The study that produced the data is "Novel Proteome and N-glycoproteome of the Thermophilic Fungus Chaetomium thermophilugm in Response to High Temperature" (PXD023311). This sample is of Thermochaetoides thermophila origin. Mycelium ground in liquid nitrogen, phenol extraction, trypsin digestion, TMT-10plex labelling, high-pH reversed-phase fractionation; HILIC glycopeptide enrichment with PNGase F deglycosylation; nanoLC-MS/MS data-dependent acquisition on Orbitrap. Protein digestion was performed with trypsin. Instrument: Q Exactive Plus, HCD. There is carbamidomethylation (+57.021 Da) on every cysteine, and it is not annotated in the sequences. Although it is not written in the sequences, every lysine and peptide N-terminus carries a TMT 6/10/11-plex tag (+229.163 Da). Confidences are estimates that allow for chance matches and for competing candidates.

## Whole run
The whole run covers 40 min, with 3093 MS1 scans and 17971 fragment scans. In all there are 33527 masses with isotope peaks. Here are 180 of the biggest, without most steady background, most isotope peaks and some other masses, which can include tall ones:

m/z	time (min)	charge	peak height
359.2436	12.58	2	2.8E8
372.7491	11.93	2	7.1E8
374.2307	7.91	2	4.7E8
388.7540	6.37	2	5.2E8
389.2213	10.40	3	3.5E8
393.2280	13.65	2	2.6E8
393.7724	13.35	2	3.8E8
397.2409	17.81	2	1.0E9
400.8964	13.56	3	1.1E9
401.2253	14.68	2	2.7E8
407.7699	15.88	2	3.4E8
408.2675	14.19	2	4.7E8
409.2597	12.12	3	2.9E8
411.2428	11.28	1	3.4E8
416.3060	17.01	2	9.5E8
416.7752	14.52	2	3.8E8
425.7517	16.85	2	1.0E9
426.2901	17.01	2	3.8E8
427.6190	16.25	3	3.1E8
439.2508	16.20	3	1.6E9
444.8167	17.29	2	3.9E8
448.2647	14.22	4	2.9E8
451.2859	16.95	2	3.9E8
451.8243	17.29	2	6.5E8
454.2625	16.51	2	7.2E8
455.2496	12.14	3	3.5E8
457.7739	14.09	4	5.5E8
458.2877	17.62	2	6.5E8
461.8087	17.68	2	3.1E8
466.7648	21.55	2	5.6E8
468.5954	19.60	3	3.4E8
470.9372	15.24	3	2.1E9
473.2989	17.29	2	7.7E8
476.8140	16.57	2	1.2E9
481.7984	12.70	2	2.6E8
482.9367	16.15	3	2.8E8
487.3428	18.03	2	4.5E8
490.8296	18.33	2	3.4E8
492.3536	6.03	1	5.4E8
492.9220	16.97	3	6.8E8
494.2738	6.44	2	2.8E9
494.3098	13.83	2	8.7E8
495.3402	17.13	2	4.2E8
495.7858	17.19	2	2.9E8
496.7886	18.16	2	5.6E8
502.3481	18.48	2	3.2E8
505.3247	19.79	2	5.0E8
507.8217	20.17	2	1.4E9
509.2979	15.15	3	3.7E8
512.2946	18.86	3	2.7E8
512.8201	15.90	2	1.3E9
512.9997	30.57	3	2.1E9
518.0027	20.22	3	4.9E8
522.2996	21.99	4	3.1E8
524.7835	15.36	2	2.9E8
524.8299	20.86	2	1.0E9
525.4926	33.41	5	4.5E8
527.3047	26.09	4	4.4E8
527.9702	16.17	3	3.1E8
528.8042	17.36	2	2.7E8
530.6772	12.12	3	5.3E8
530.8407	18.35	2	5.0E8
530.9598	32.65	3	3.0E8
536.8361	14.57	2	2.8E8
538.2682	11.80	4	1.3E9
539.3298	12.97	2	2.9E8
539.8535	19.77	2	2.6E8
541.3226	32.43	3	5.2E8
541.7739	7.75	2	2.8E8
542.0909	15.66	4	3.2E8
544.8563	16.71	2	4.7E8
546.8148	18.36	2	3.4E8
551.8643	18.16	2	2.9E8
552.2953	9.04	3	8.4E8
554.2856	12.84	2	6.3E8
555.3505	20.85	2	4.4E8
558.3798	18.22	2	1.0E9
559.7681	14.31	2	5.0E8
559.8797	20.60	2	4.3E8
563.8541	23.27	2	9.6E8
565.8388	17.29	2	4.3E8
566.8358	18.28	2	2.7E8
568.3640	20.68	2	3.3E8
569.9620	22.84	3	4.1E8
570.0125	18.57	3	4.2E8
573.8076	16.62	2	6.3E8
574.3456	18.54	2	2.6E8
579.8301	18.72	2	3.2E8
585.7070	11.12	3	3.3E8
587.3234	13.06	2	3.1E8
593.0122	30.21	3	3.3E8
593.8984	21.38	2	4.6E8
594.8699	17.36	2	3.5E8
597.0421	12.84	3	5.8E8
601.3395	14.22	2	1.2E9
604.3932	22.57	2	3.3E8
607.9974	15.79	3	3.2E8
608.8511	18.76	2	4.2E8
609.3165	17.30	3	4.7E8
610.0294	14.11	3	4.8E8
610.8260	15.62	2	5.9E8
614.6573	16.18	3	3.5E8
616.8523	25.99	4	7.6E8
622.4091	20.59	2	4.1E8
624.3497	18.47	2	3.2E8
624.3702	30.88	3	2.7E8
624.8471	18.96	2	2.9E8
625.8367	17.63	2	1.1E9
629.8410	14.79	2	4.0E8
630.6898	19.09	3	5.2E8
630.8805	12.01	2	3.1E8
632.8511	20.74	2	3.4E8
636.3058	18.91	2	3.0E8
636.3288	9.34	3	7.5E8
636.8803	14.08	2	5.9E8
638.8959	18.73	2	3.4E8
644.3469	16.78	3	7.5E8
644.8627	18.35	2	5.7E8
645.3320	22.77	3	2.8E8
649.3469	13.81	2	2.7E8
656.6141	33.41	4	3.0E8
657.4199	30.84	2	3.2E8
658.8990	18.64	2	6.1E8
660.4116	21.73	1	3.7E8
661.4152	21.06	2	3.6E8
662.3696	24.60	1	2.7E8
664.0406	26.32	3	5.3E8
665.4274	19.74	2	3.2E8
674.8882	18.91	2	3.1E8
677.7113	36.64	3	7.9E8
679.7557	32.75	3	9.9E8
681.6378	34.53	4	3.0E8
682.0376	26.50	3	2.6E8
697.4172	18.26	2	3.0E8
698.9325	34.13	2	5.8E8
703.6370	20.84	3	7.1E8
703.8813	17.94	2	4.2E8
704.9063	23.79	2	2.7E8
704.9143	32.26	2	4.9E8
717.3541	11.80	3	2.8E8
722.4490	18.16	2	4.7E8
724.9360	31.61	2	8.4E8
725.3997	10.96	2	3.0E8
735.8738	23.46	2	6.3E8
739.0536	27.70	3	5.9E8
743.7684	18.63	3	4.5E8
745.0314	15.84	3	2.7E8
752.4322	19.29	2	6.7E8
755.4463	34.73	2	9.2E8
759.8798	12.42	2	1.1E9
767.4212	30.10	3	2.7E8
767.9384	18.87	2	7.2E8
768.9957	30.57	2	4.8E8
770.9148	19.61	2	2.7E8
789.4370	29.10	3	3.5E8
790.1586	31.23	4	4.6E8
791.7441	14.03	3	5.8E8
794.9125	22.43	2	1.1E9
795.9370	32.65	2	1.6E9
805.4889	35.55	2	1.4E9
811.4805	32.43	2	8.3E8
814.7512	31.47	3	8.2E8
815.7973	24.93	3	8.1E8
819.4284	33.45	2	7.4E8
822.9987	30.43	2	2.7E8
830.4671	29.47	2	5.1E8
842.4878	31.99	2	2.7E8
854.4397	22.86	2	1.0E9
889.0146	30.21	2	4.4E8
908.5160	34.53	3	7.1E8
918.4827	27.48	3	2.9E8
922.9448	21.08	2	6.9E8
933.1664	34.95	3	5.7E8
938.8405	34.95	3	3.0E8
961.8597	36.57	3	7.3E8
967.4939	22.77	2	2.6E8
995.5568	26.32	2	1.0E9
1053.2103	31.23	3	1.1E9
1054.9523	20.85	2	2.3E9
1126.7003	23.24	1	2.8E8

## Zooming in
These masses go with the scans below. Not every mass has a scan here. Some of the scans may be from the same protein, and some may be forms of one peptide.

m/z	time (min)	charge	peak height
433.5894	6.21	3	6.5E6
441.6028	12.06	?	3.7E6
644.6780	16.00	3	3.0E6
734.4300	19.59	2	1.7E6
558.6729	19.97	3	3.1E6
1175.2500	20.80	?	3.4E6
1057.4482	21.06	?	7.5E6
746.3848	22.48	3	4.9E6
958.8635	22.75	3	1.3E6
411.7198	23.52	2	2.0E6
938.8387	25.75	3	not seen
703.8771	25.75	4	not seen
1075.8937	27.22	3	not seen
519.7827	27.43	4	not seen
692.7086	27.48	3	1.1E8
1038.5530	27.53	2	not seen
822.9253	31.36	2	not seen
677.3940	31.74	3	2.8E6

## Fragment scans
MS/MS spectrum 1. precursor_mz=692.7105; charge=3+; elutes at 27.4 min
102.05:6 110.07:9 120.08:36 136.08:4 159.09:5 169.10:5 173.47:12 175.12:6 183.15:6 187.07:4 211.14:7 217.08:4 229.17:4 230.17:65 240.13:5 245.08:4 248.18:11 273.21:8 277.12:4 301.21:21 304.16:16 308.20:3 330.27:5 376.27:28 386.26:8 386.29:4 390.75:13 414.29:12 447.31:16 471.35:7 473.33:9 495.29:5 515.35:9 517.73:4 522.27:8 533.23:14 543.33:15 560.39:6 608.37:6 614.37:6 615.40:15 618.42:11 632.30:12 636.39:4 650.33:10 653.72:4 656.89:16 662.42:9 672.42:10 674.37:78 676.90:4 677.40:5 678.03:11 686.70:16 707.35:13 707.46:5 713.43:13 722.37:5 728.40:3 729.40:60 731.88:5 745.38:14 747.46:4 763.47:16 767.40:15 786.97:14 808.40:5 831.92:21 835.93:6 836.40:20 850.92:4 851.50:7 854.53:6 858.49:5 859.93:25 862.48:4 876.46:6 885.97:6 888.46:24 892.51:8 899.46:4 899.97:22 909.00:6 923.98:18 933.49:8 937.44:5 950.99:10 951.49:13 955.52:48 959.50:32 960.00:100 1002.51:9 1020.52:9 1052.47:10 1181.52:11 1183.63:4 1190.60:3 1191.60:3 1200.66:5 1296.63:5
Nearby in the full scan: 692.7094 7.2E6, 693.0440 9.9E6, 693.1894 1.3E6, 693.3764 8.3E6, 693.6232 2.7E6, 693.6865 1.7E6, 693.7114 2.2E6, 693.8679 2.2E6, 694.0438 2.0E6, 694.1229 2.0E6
Likeliest peptide: AIEADFGSFETFRK
How sure: 99%
From: Superoxide dismutase (CTHT_0019550, G0S339, Chaetomium thermophilum)
Peaks accounted for:
mz,ion
102.05,imm. E
120.08,imm. F
230.17,tag ion
273.21,a1
301.21,b1
376.27,y1
386.29,a2
390.75,y4^2+
414.29,b2
543.33,b3
614.37,b4
662.42,y3-NH3
674.37,y9^2+
686.70,precursor-H2O^3+
729.40,b5
731.88,y10^2+
763.47,y4-NH3
767.40,y11^2+
831.92,y12^2+
850.92,b13^2+
876.46,b6
888.46,y13^2+
892.51,y5-NH3
933.49,b7
1002.51,b8-H2O
1020.52,b8
1183.63,y8-NH3
1200.66,y8
1296.63,b10

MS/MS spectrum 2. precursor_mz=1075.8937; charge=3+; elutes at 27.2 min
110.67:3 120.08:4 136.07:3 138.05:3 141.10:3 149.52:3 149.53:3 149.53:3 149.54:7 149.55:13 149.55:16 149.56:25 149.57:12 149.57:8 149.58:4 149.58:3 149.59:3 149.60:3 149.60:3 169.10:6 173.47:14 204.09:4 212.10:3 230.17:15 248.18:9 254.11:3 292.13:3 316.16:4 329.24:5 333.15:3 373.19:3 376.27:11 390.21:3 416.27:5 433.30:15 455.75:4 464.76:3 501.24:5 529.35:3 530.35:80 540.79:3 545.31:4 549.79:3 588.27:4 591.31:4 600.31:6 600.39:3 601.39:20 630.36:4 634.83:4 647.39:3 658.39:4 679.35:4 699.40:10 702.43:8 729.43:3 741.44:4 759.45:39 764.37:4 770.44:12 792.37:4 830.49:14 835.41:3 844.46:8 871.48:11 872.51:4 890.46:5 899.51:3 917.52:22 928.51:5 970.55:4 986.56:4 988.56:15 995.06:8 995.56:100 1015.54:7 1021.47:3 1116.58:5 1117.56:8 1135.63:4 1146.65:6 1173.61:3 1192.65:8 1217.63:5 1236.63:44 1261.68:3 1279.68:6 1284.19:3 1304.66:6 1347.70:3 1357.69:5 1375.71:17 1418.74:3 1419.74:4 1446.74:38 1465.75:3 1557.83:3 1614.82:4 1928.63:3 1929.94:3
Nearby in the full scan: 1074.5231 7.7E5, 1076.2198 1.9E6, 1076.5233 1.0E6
Likeliest peptide: VSPWATGSTTSAAPAFGQSGFASAGTAPGK
How sure: 99%
From: Nucleoporin NUP159 (NUP159, G0SBS8, Chaetomium thermophilum)
Peaks accounted for:
mz,ion
120.08,imm. F
141.10,internal AP-CO
169.10,internal AP
230.17,tag ion
292.13,internal SGF
316.16,internal PAF
329.24,b1
333.15,internal FGQ
373.19,internal PAFG
376.27,y1
416.27,b2
433.30,y2
501.24,internal PAFGQ
530.35,y3
588.27,internal PAFGQS
601.39,y4
699.40,b4
702.43,y5
741.44,y6-H2O
759.45,y6
770.44,b5
830.49,y7
871.48,b6
890.46,y17^2+
899.51,y8-H2O
917.52,y8
928.51,b7
970.55,y9-H2O
988.56,y9
1015.54,b8
1116.58,b9
1135.63,y10
1192.65,y11
1217.63,b10
1261.68,y12-H2O
1279.68,y12
1304.66,b11
1347.70,a12
1357.69,b12-H2O
1375.71,b12
1418.74,a13
1419.74,a13 isotope
1446.74,b13
1614.82,b15
1929.94,b18-NH3

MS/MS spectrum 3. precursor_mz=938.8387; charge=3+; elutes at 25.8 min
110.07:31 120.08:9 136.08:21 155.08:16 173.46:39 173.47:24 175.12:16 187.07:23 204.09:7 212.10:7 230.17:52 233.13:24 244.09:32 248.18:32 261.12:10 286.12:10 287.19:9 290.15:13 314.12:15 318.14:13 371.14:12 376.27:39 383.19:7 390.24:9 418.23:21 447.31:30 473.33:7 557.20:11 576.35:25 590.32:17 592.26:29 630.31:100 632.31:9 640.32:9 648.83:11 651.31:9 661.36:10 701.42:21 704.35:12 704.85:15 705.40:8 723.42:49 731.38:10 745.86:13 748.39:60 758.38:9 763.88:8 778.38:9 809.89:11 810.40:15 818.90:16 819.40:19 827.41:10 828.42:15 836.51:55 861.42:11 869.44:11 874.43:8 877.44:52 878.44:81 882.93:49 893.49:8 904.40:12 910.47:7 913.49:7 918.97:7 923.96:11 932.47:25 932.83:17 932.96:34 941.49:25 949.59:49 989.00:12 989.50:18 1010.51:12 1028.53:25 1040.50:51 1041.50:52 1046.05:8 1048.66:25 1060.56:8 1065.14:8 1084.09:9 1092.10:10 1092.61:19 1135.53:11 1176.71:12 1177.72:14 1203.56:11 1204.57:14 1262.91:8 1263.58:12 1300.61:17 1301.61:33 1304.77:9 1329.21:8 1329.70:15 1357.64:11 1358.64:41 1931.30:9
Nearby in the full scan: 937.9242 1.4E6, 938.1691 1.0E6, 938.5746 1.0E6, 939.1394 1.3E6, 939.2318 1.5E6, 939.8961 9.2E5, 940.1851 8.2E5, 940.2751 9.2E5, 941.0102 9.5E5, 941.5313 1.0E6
Likeliest peptide: GMPDPTLSHGGQTQQVILFEAK with an M+2 precursor
How sure: 99%
From: AP-2 complex subunit alpha (CTHT_0005520, G0RY58, Chaetomium thermophilum)
Peaks accounted for:
mz,ion
110.07,imm. H
120.08,imm. F
230.17,tag ion
287.19,b1
376.27,y1
390.24,a2
418.23,b2
447.31,y2
576.35,y3
630.31,b4
640.32,b11^2+
704.35,b12^2+
704.85,b12^2+ isotope
723.42,y4
745.86,b13-H2O^2+
809.89,b14-H2O^2+
810.40,b6-H2O
818.90,b14^2+
819.40,b14^2+ isotope
828.42,b6
836.51,y5
874.43,b15-NH3^2+
882.93,b15^2+
923.96,b16-NH3^2+
932.47,b16^2+
932.96,b16^2+ isotope
941.49,b7
949.59,y6
989.00,b17^2+
989.50,b17^2+ isotope
1010.51,b8-H2O
1028.53,b8
1048.66,y7
1092.10,y18^2+
1176.71,y8
1177.72,y8 isotope
1304.77,y9

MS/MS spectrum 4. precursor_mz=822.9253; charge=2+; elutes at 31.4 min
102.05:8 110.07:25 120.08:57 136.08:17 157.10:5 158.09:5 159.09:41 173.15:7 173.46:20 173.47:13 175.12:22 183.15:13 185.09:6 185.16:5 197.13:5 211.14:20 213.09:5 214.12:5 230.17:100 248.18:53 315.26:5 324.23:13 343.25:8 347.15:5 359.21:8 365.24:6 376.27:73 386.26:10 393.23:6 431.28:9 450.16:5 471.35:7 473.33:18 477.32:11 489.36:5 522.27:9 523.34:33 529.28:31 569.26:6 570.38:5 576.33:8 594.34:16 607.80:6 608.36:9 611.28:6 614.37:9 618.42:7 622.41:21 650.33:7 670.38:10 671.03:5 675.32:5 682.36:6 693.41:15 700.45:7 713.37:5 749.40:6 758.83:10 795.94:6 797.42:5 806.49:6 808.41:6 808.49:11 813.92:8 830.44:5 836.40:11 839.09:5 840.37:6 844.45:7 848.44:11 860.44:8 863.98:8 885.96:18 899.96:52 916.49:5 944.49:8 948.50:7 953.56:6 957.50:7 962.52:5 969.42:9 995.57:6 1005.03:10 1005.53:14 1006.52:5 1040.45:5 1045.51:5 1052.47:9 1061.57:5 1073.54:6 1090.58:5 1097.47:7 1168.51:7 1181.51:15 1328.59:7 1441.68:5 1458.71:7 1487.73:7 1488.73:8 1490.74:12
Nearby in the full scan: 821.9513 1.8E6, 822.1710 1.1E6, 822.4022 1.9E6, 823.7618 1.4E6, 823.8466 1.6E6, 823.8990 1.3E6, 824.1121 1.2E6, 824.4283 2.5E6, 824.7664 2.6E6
Likeliest peptide: ENVEFIQFSFR
How sure: 30%
From: Putative GTPase activating protein (CTHT_0062480, G0SE54, Chaetomium thermophilum), if the peptide is right
Peaks accounted for:
mz,ion
102.05,imm. E
120.08,imm. F
158.09,y1-NH3
175.12,y1
230.17,tag ion
359.21,b1
797.42,y6
813.92,precursor-H2O^2+
848.44,b5
944.49,y7
1073.54,y8

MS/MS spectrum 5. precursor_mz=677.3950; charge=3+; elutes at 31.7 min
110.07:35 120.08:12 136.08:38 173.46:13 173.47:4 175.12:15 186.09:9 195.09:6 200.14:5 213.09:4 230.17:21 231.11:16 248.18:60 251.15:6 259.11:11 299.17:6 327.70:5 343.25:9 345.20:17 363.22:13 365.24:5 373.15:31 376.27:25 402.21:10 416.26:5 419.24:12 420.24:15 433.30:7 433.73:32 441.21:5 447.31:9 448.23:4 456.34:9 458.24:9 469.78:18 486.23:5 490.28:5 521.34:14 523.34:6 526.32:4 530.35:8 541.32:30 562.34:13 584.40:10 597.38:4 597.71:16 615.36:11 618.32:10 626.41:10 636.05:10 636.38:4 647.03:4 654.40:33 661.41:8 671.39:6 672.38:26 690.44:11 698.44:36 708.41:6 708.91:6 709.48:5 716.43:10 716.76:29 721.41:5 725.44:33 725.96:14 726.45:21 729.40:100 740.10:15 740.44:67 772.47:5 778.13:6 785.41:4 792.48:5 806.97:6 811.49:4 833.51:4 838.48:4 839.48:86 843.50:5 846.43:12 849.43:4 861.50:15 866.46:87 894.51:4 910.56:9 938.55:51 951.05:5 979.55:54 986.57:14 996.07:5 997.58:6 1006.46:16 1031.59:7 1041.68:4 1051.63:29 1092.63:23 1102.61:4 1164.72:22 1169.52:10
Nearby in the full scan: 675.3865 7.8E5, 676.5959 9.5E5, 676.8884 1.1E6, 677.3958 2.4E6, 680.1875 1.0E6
Likeliest peptide: DPVLANVILHGGPVPFR
How sure: 99%
From: Autophagy protein 5 (CTHT_0050860, G0SD54, Chaetomium thermophilum)
Peaks accounted for:
mz,ion
110.07,imm. H
120.08,imm. F
175.12,y1
186.09,internal AN
195.09,internal HG
230.17,tag ion
251.15,internal LH
299.17,internal LAN
345.20,b1
402.21,y3-NH3
419.24,y3
433.73,y8^2+
490.28,y9^2+
541.32,b3
615.36,y5
626.41,a4
654.40,b4
671.39,precursor-H2O^3+
672.38,y6
708.41,b12^2+
708.91,b12^2+ isotope
725.44,b5
729.40,y7
811.49,a6
839.48,b6
843.50,y16^2+
849.43,y8-NH3
866.46,y8
910.56,a7
938.55,b7
979.55,y9
1051.63,b8
1092.63,y10
1164.72,b9

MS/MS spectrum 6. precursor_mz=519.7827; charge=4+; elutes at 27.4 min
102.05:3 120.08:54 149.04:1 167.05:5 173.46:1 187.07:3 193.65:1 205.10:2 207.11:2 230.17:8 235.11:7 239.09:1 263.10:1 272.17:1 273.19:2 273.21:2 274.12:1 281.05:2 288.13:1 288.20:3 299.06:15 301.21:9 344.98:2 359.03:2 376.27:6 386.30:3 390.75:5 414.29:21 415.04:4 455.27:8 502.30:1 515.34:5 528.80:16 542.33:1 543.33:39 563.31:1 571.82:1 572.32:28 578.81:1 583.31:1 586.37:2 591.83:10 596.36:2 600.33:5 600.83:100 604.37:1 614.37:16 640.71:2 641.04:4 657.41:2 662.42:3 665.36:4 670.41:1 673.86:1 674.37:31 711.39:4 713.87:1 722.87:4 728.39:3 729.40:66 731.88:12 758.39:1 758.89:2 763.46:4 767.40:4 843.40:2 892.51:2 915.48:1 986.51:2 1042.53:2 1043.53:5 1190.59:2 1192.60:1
Same neutral mass as scan 1, in a different charge state and at about the same time. Recurring here: that scan's b3, b4, b5, y1, y4^2+, y9^2+, y10^2+ and y11^2+.
Likeliest peptide: AIEADFGSFETFRK
How sure: 99%
From: Superoxide dismutase (CTHT_0019550, G0S339, Chaetomium thermophilum)
Peaks accounted for:
mz,ion
102.05,imm. E
120.08,imm. F
187.07,internal AD
205.10,internal FG
207.11,internal SF-CO
230.17,tag ion
235.11,internal SF
263.10,internal DF
273.21,a1
301.21,b1
376.27,y1
386.30,a2
390.75,y4^2+
414.29,b2
455.27,y5^2+
515.34,a3
528.80,y6^2+
543.33,b3
563.31,y7-H2O^2+
572.32,y7^2+
586.37,a4
591.83,y8-H2O^2+
596.36,b4-H2O
600.83,y8^2+
614.37,b4
662.42,y3-NH3
665.36,y9-H2O^2+
674.37,y9^2+
711.39,b5-H2O
722.87,y10-H2O^2+
729.40,b5
731.88,y10^2+
758.39,y11-H2O^2+
758.89,y11-H2O^2+ isotope
763.46,y4-NH3
767.40,y11^2+
892.51,y5-NH3
915.48,b7-H2O

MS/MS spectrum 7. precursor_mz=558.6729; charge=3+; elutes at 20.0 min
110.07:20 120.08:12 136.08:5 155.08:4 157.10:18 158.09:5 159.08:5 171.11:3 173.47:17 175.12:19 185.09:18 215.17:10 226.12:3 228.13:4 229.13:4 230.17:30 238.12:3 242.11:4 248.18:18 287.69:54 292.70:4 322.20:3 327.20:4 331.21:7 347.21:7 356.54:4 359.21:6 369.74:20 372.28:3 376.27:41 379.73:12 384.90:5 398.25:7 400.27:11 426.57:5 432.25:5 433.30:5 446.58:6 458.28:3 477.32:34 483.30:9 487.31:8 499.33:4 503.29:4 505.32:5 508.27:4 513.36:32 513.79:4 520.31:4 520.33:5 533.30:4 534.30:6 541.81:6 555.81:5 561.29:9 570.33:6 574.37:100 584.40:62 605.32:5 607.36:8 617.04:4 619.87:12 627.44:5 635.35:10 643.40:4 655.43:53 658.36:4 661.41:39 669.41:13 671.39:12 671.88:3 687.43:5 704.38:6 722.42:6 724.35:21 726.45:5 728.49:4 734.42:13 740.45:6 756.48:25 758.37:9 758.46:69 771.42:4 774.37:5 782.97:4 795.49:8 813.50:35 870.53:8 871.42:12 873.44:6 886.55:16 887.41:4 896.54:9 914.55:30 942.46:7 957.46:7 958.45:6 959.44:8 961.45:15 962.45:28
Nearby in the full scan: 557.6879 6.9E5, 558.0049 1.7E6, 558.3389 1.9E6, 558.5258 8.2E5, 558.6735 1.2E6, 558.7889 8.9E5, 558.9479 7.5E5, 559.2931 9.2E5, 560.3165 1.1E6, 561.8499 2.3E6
Likeliest peptide: GLLAATGTPSPTK with an M+2 precursor
How sure: 99%
From: Nucleoporin NUP159 (NUP159, G0SBS8, Chaetomium thermophilum)
Peaks accounted for:
mz,ion
157.10,internal PS-CO
159.08,internal TG
185.09,internal PS
230.17,tag ion
287.69,y3^2+
322.20,y4-H2O^2+
331.21,y4^2+
372.28,a2
376.27,y1
379.73,y5^2+
400.27,b2
477.32,y2
513.36,b3
574.37,y3
584.40,b4
627.44,a5
643.40,y4-H2O
655.43,b5
661.41,y4
728.49,a6
740.45,y5-H2O
756.48,b6
758.46,y5
795.49,b7-H2O
813.50,b7
886.55,a8
896.54,b8-H2O
914.55,b8

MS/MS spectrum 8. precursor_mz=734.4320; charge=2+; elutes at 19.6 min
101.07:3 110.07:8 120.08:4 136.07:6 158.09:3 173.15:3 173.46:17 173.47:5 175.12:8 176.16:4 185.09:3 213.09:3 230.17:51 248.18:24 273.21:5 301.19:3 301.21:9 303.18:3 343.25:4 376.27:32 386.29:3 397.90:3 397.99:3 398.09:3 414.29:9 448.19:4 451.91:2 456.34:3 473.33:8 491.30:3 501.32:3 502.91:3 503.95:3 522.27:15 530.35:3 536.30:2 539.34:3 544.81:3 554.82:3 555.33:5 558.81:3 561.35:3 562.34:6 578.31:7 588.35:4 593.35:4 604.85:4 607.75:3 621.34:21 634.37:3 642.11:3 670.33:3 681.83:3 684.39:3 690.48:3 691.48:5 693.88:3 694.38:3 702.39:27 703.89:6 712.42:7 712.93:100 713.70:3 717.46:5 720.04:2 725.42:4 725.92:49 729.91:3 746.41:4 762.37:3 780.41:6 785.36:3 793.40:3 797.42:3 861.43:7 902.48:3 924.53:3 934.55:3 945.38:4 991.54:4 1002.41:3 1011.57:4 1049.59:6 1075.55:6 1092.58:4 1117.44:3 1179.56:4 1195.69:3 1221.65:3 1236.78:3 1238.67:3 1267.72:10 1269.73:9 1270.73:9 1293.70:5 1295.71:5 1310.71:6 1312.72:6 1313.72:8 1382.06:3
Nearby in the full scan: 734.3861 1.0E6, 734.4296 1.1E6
Likeliest peptide: unknown

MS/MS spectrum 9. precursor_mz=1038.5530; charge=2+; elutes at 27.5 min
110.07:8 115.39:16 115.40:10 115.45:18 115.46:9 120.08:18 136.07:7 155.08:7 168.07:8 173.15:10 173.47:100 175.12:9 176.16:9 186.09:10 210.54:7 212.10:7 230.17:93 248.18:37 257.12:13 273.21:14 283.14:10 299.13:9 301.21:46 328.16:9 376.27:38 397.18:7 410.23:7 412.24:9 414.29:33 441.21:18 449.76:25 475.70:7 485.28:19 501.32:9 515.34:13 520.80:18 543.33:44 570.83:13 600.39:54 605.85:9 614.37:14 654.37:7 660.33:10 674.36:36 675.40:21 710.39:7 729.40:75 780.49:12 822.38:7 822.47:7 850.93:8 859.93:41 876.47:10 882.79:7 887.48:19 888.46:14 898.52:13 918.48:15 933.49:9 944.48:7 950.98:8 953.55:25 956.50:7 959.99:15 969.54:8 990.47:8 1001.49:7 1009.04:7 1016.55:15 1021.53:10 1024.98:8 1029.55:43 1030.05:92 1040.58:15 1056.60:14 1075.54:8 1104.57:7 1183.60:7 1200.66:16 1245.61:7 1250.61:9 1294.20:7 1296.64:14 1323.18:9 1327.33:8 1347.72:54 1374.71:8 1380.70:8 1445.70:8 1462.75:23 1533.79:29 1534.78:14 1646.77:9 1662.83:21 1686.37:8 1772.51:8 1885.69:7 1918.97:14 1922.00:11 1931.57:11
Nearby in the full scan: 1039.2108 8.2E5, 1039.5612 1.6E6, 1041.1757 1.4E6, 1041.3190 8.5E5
The same neutral mass as scan 6, at another charge and at about the same time. Recurring here: scan 6's b1, b2, b3, b4, b5, y1 and y9^2+.
Likeliest peptide: AIEADFGSFETFRK
How sure: 90%
From: Superoxide dismutase (CTHT_0019550, G0S339, Chaetomium thermophilum)
Peaks accounted for:
mz,ion
120.08,imm. F
230.17,tag ion
273.21,a1
301.21,b1
376.27,y1
414.29,b2
515.34,a3
543.33,b3
614.37,b4
674.36,y9^2+
729.40,b5
780.49,y4
850.93,b13^2+
876.47,b6
888.46,y13^2+
933.49,b7
1029.55,precursor-H2O^2+
1030.05,precursor-NH3^2+
1056.60,y6
1200.66,y8
1296.64,b10
1347.72,y9
1462.75,y10
1533.79,y11
1662.83,y12

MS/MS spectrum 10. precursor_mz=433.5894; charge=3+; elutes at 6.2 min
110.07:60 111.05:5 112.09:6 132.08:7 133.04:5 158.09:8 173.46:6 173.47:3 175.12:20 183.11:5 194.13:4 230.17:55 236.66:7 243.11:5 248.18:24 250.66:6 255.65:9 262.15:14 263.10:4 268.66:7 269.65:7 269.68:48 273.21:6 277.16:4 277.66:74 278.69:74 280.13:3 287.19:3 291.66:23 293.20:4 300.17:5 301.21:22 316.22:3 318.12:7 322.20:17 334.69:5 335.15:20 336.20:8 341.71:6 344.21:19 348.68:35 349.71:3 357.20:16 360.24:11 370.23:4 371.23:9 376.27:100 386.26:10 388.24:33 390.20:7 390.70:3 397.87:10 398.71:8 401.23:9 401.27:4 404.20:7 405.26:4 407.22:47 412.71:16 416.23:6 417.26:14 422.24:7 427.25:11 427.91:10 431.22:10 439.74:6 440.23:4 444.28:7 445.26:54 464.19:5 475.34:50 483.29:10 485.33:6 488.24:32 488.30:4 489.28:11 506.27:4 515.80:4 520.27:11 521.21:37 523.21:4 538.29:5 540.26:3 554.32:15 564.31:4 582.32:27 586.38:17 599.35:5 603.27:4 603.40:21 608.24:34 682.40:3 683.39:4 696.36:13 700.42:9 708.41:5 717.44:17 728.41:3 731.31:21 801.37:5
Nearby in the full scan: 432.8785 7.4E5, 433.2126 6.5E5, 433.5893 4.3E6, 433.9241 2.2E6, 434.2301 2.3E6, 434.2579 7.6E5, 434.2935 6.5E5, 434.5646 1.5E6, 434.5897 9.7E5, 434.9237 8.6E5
Likeliest peptide: NTHNQVK
How sure: 99%
From: Class E vacuolar protein-sorting machinery protein HSE1 (CTHT_0042300, G0SAH4, Chaetomium thermophilum)
Peaks accounted for:
mz,ion
110.07,imm. H
230.17,tag ion
291.66,b3^2+
316.22,a1
344.21,b1
348.68,b4^2+
376.27,y1
404.20,b5-NH3^2+
412.71,b5^2+
417.26,a2
427.25,b2-H2O
427.91,precursor-NH3^3+
445.26,b2
475.34,y2
554.32,a3
564.31,b3-H2O
582.32,b3
586.38,y3-NH3
603.40,y3
696.36,b4
700.42,y4-NH3
717.44,y4

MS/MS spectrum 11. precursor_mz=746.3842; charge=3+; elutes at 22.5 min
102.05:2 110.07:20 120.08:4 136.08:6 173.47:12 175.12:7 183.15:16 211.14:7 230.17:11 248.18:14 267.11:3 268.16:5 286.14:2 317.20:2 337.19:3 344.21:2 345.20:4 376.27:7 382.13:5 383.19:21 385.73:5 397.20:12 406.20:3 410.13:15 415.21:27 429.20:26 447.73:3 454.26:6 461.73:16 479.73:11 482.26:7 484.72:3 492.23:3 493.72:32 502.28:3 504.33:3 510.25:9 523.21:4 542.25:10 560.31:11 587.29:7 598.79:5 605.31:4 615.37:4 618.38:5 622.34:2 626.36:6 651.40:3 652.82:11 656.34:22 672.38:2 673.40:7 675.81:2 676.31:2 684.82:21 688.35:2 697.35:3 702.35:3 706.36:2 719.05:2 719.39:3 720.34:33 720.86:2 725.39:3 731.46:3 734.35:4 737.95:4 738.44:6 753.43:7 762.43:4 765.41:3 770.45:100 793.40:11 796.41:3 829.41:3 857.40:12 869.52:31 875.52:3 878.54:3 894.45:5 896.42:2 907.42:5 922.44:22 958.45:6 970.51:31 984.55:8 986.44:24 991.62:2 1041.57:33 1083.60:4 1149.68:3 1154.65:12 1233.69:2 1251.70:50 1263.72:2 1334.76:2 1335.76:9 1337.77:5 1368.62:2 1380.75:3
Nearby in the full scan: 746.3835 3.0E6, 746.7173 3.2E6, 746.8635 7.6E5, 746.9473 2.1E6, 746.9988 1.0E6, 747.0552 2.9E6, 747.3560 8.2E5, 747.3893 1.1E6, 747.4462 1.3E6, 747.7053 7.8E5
Likeliest peptide: DM(ox)LDHEPLGDVPIGSLQR
How sure: 99%
From: Putative dihydroorotate protein (CTHT_0037330, G0S7X5, Chaetomium thermophilum)
Peaks accounted for:
mz,ion
102.05,imm. E
110.07,imm. H
175.12,y1
183.15,internal PL-CO
211.14,internal PL
230.17,tag ion
267.11,internal HE
268.16,internal PLG
286.14,internal LGD
317.20,a1
345.20,b1
382.13,internal DHE
383.19,internal PLGD
385.73,y7^2+
397.20,internal EPLG
429.20,b5^2+
482.26,internal PLGDV
484.72,b6-H2O^2+
492.23,b2
493.72,b6^2+
542.25,b7^2+
560.31,y5
598.79,b8^2+
605.31,b3
626.36,y12^2+
656.34,b4-CH4SO
673.40,y6
675.81,b10-H2O^2+
676.31,b10-H2O^2+ isotope
684.82,b10^2+
720.34,b4
734.35,b11^2+
753.43,y7-NH3
770.45,y7
793.40,b5-CH4SO
829.41,a5
857.40,b5
869.52,y8
922.44,b6-CH4SO
958.45,a6
984.55,y9
986.44,b6
1041.57,y10
1154.65,y11
1233.69,y12-H2O
1251.70,y12
1368.62,b10
1380.75,y13
Probably co-isolated: NGTLFLGGQK, 2+, precursor 746.95. Ions: y1 376.27, b3 502.28, y2 504.33, b4 615.37, y4 618.38, y5 731.46, b5 762.43, y7 991.62, y9 1149.68

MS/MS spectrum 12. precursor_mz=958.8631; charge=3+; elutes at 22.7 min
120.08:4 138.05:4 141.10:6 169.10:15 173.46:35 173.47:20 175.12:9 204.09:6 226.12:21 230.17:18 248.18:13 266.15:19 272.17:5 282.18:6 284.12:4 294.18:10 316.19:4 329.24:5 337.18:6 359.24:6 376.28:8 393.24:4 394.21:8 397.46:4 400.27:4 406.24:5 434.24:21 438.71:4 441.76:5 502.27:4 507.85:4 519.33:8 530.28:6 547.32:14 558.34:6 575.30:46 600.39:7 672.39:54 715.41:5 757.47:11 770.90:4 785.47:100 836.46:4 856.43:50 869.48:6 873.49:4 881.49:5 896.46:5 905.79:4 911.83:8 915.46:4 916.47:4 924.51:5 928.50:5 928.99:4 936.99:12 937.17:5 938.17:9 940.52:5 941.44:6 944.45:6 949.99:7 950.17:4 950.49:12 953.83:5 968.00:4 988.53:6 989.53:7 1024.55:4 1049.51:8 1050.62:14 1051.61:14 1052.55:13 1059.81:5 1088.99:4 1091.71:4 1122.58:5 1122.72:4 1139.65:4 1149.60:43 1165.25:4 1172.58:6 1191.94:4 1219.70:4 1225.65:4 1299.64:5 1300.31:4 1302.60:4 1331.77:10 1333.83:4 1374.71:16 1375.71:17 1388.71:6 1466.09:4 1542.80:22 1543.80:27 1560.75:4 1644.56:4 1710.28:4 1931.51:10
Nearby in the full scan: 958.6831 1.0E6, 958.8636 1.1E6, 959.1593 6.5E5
Likeliest peptide: VAASNIPPAPAIPAPQPPVPGSPSQQR with an M+1 precursor
How sure: 90%
From: Class E vacuolar protein-sorting machinery protein HSE1 (CTHT_0042300, G0SAH4, Chaetomium thermophilum)
Peaks accounted for:
mz,ion
175.12,y1
230.17,tag ion
266.15,internal PPA
282.18,internal PAI
294.18,internal PPV
329.24,b1
337.18,internal PAPA
394.21,internal PAPQ
400.27,b2
434.24,internal PPAPA
547.32,internal PPAPAI
558.34,b4
575.30,y11^2+
672.39,b5
757.47,a6
785.47,b6
856.43,y8
1050.62,b9
1051.61,b9 isotope
1052.55,y10
1149.60,y11
1374.71,y13
1375.71,y13 isotope
1542.80,y15
1543.80,y15 isotope

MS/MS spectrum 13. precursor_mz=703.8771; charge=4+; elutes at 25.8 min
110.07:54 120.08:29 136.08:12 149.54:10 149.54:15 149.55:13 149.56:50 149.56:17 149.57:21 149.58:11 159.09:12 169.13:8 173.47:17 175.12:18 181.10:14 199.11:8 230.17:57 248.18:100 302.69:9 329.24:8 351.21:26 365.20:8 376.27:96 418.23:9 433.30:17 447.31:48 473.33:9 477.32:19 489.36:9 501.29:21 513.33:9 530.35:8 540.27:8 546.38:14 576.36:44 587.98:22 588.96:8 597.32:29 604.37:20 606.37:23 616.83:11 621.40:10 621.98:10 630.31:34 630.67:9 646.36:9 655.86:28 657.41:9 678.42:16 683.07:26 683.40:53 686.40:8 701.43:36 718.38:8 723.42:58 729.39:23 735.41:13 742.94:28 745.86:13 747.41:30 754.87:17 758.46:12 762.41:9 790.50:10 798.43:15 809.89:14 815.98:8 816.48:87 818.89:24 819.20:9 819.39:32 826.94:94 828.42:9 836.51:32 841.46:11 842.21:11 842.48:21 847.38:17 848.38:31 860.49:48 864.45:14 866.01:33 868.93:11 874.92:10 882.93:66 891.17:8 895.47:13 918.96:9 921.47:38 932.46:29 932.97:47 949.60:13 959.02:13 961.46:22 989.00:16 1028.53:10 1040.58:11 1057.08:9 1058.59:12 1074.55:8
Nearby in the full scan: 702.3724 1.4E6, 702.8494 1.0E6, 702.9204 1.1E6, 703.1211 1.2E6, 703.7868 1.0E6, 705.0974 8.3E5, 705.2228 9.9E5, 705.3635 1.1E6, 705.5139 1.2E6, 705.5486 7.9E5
Likeliest peptide: GMPDPTLSHGGQTQQVILFEAK
How sure: 99%
From: AP-2 complex subunit alpha (CTHT_0005520, G0RY58, Chaetomium thermophilum)
Peaks accounted for:
mz,ion
110.07,imm. H
120.08,imm. F
230.17,tag ion
376.27,y1
418.23,b2
447.31,y2
576.36,y3
630.31,b4
723.42,y4
745.86,b13-H2O^2+
754.87,b13^2+
809.89,b14-H2O^2+
818.89,b14^2+
819.39,b14^2+ isotope
828.42,b6
836.51,y5
882.93,b15^2+
932.46,b16^2+
932.97,b16^2+ isotope
949.60,y6
989.00,b17^2+
1028.53,b8

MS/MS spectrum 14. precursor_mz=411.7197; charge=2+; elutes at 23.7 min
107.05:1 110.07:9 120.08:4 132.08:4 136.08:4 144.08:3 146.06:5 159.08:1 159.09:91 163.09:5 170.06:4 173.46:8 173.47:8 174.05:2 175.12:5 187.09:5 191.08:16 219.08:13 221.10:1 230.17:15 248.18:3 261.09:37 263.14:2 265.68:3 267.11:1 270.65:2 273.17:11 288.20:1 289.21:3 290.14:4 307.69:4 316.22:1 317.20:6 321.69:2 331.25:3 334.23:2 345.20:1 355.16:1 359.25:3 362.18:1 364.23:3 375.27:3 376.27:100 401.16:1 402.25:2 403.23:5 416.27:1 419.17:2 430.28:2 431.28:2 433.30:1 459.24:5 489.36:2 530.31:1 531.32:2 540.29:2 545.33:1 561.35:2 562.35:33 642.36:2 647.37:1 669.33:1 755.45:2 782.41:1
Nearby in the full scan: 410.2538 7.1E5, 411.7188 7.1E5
Likeliest peptide: no peptide assigned

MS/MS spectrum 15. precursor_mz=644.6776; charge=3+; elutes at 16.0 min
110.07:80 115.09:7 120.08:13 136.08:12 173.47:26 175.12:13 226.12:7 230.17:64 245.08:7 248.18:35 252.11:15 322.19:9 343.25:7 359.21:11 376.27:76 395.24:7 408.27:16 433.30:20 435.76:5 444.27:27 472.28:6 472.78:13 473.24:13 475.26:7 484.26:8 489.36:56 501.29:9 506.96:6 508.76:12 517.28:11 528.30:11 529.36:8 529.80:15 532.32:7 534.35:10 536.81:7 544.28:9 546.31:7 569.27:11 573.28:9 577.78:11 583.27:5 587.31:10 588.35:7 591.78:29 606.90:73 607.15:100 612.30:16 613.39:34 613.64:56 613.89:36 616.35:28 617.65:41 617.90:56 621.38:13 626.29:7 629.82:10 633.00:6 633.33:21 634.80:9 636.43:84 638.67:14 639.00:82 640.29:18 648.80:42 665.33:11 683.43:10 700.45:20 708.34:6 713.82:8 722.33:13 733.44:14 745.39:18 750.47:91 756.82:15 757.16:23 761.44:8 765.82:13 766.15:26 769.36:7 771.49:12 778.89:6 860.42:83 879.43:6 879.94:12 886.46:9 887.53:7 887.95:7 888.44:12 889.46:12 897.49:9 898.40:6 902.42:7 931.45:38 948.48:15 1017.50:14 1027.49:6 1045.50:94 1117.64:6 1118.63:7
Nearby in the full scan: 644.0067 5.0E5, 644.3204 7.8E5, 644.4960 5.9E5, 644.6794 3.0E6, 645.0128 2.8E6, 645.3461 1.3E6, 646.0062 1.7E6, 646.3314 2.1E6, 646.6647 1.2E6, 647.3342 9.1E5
Likeliest peptide: ETGVEDANHNFIK
How sure: 99%
From: Monopolin complex subunit Csm1/Pcs1 C-terminal domain-containing protein (CTHT_0034220, G0S653, Chaetomium thermophilum)
Peaks accounted for:
mz,ion
110.07,imm. H
120.08,imm. F
230.17,tag ion
245.08,internal ED
252.11,internal NH
359.21,b1
376.27,y1
435.76,y5-NH3^2+
444.27,y5^2+
489.36,y2
501.29,y6^2+
517.28,b3
528.30,y7-NH3^2+
536.81,y7^2+
583.27,b9-NH3^2+
588.35,a4
591.78,b9^2+
616.35,b4
636.43,y3
638.67,precursor-H2O^3+
639.00,precursor-NH3^3+
640.29,b10-NH3^2+
648.80,b10^2+
713.82,b11-NH3^2+
722.33,b11^2+
733.44,y4-NH3
745.39,b5
750.47,y4
860.42,b6
887.53,y5
931.45,b7
1017.50,a8
1027.49,b8-H2O
1045.50,b8

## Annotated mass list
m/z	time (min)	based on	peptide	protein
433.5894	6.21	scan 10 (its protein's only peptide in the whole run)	NTHNQVK	Class E vacuolar protein-sorting machinery protein HSE1 (G0SAH4) (rests on one peptide)
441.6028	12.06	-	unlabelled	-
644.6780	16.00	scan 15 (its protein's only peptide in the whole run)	ETGVEDANHNFIK	Monopolin complex subunit Csm1/Pcs1 C-terminal domain-containing protein (G0S653) (rests on one peptide)
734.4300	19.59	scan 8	unlabelled	-
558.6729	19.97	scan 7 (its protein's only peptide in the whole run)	GLLAATGTPSPTK with an M+2 precursor	NUP159 (rests on one peptide)
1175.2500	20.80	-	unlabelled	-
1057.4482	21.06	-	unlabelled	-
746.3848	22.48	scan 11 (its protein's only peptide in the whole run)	DM(ox)LDHEPLGDVPIGSLQR	Putative dihydroorotate protein (G0S7X5) (rests on one peptide)
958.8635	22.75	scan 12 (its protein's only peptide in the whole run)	VAASNIPPAPAIPAPQPPVPGSPSQQR with an M+1 precursor	Class E vacuolar protein-sorting machinery protein HSE1 (G0SAH4) (rests on one peptide)
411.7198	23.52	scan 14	unlabelled	-
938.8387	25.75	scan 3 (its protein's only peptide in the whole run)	GMPDPTLSHGGQTQQVILFEAK with an M+2 precursor	AP-2 complex subunit alpha (G0RY58) (rests on one peptide)
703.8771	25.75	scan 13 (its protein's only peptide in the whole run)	GMPDPTLSHGGQTQQVILFEAK	AP-2 complex subunit alpha (G0RY58) (rests on one peptide)
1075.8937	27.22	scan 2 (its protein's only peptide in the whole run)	VSPWATGSTTSAAPAFGQSGFASAGTAPGK	NUP159 (rests on one peptide)
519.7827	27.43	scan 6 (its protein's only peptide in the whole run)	AIEADFGSFETFRK	Superoxide dismutase (G0S339) (rests on one peptide)
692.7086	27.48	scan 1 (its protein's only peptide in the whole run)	AIEADFGSFETFRK	Superoxide dismutase (G0S339) (rests on one peptide)
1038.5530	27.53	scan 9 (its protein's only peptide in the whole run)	AIEADFGSFETFRK	Superoxide dismutase (G0S339) (rests on one peptide)
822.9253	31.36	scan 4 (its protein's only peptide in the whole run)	ENVEFIQFSFR (only a guess)	Putative GTPase activating protein (G0SE54), if the peptide is right (rests on one peptide)
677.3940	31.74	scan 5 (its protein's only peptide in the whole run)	DPVLANVILHGGPVPFR	Autophagy protein 5 (G0SD54) (rests on one peptide)

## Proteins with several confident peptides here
- Scans 2 and 7: 2 peptides of Nucleoporin NUP159 (NUP159, G0SBS8, Chaetomium thermophilum). These scans cover residues 546-575 and 1423-1435 of its 1481 residues.
- Scans 10 and 12: 2 peptides of Class E vacuolar protein-sorting machinery protein HSE1 (CTHT_0042300, G0SAH4, Chaetomium thermophilum). These scans cover residues 102-108 and 558-584 of its 696 residues.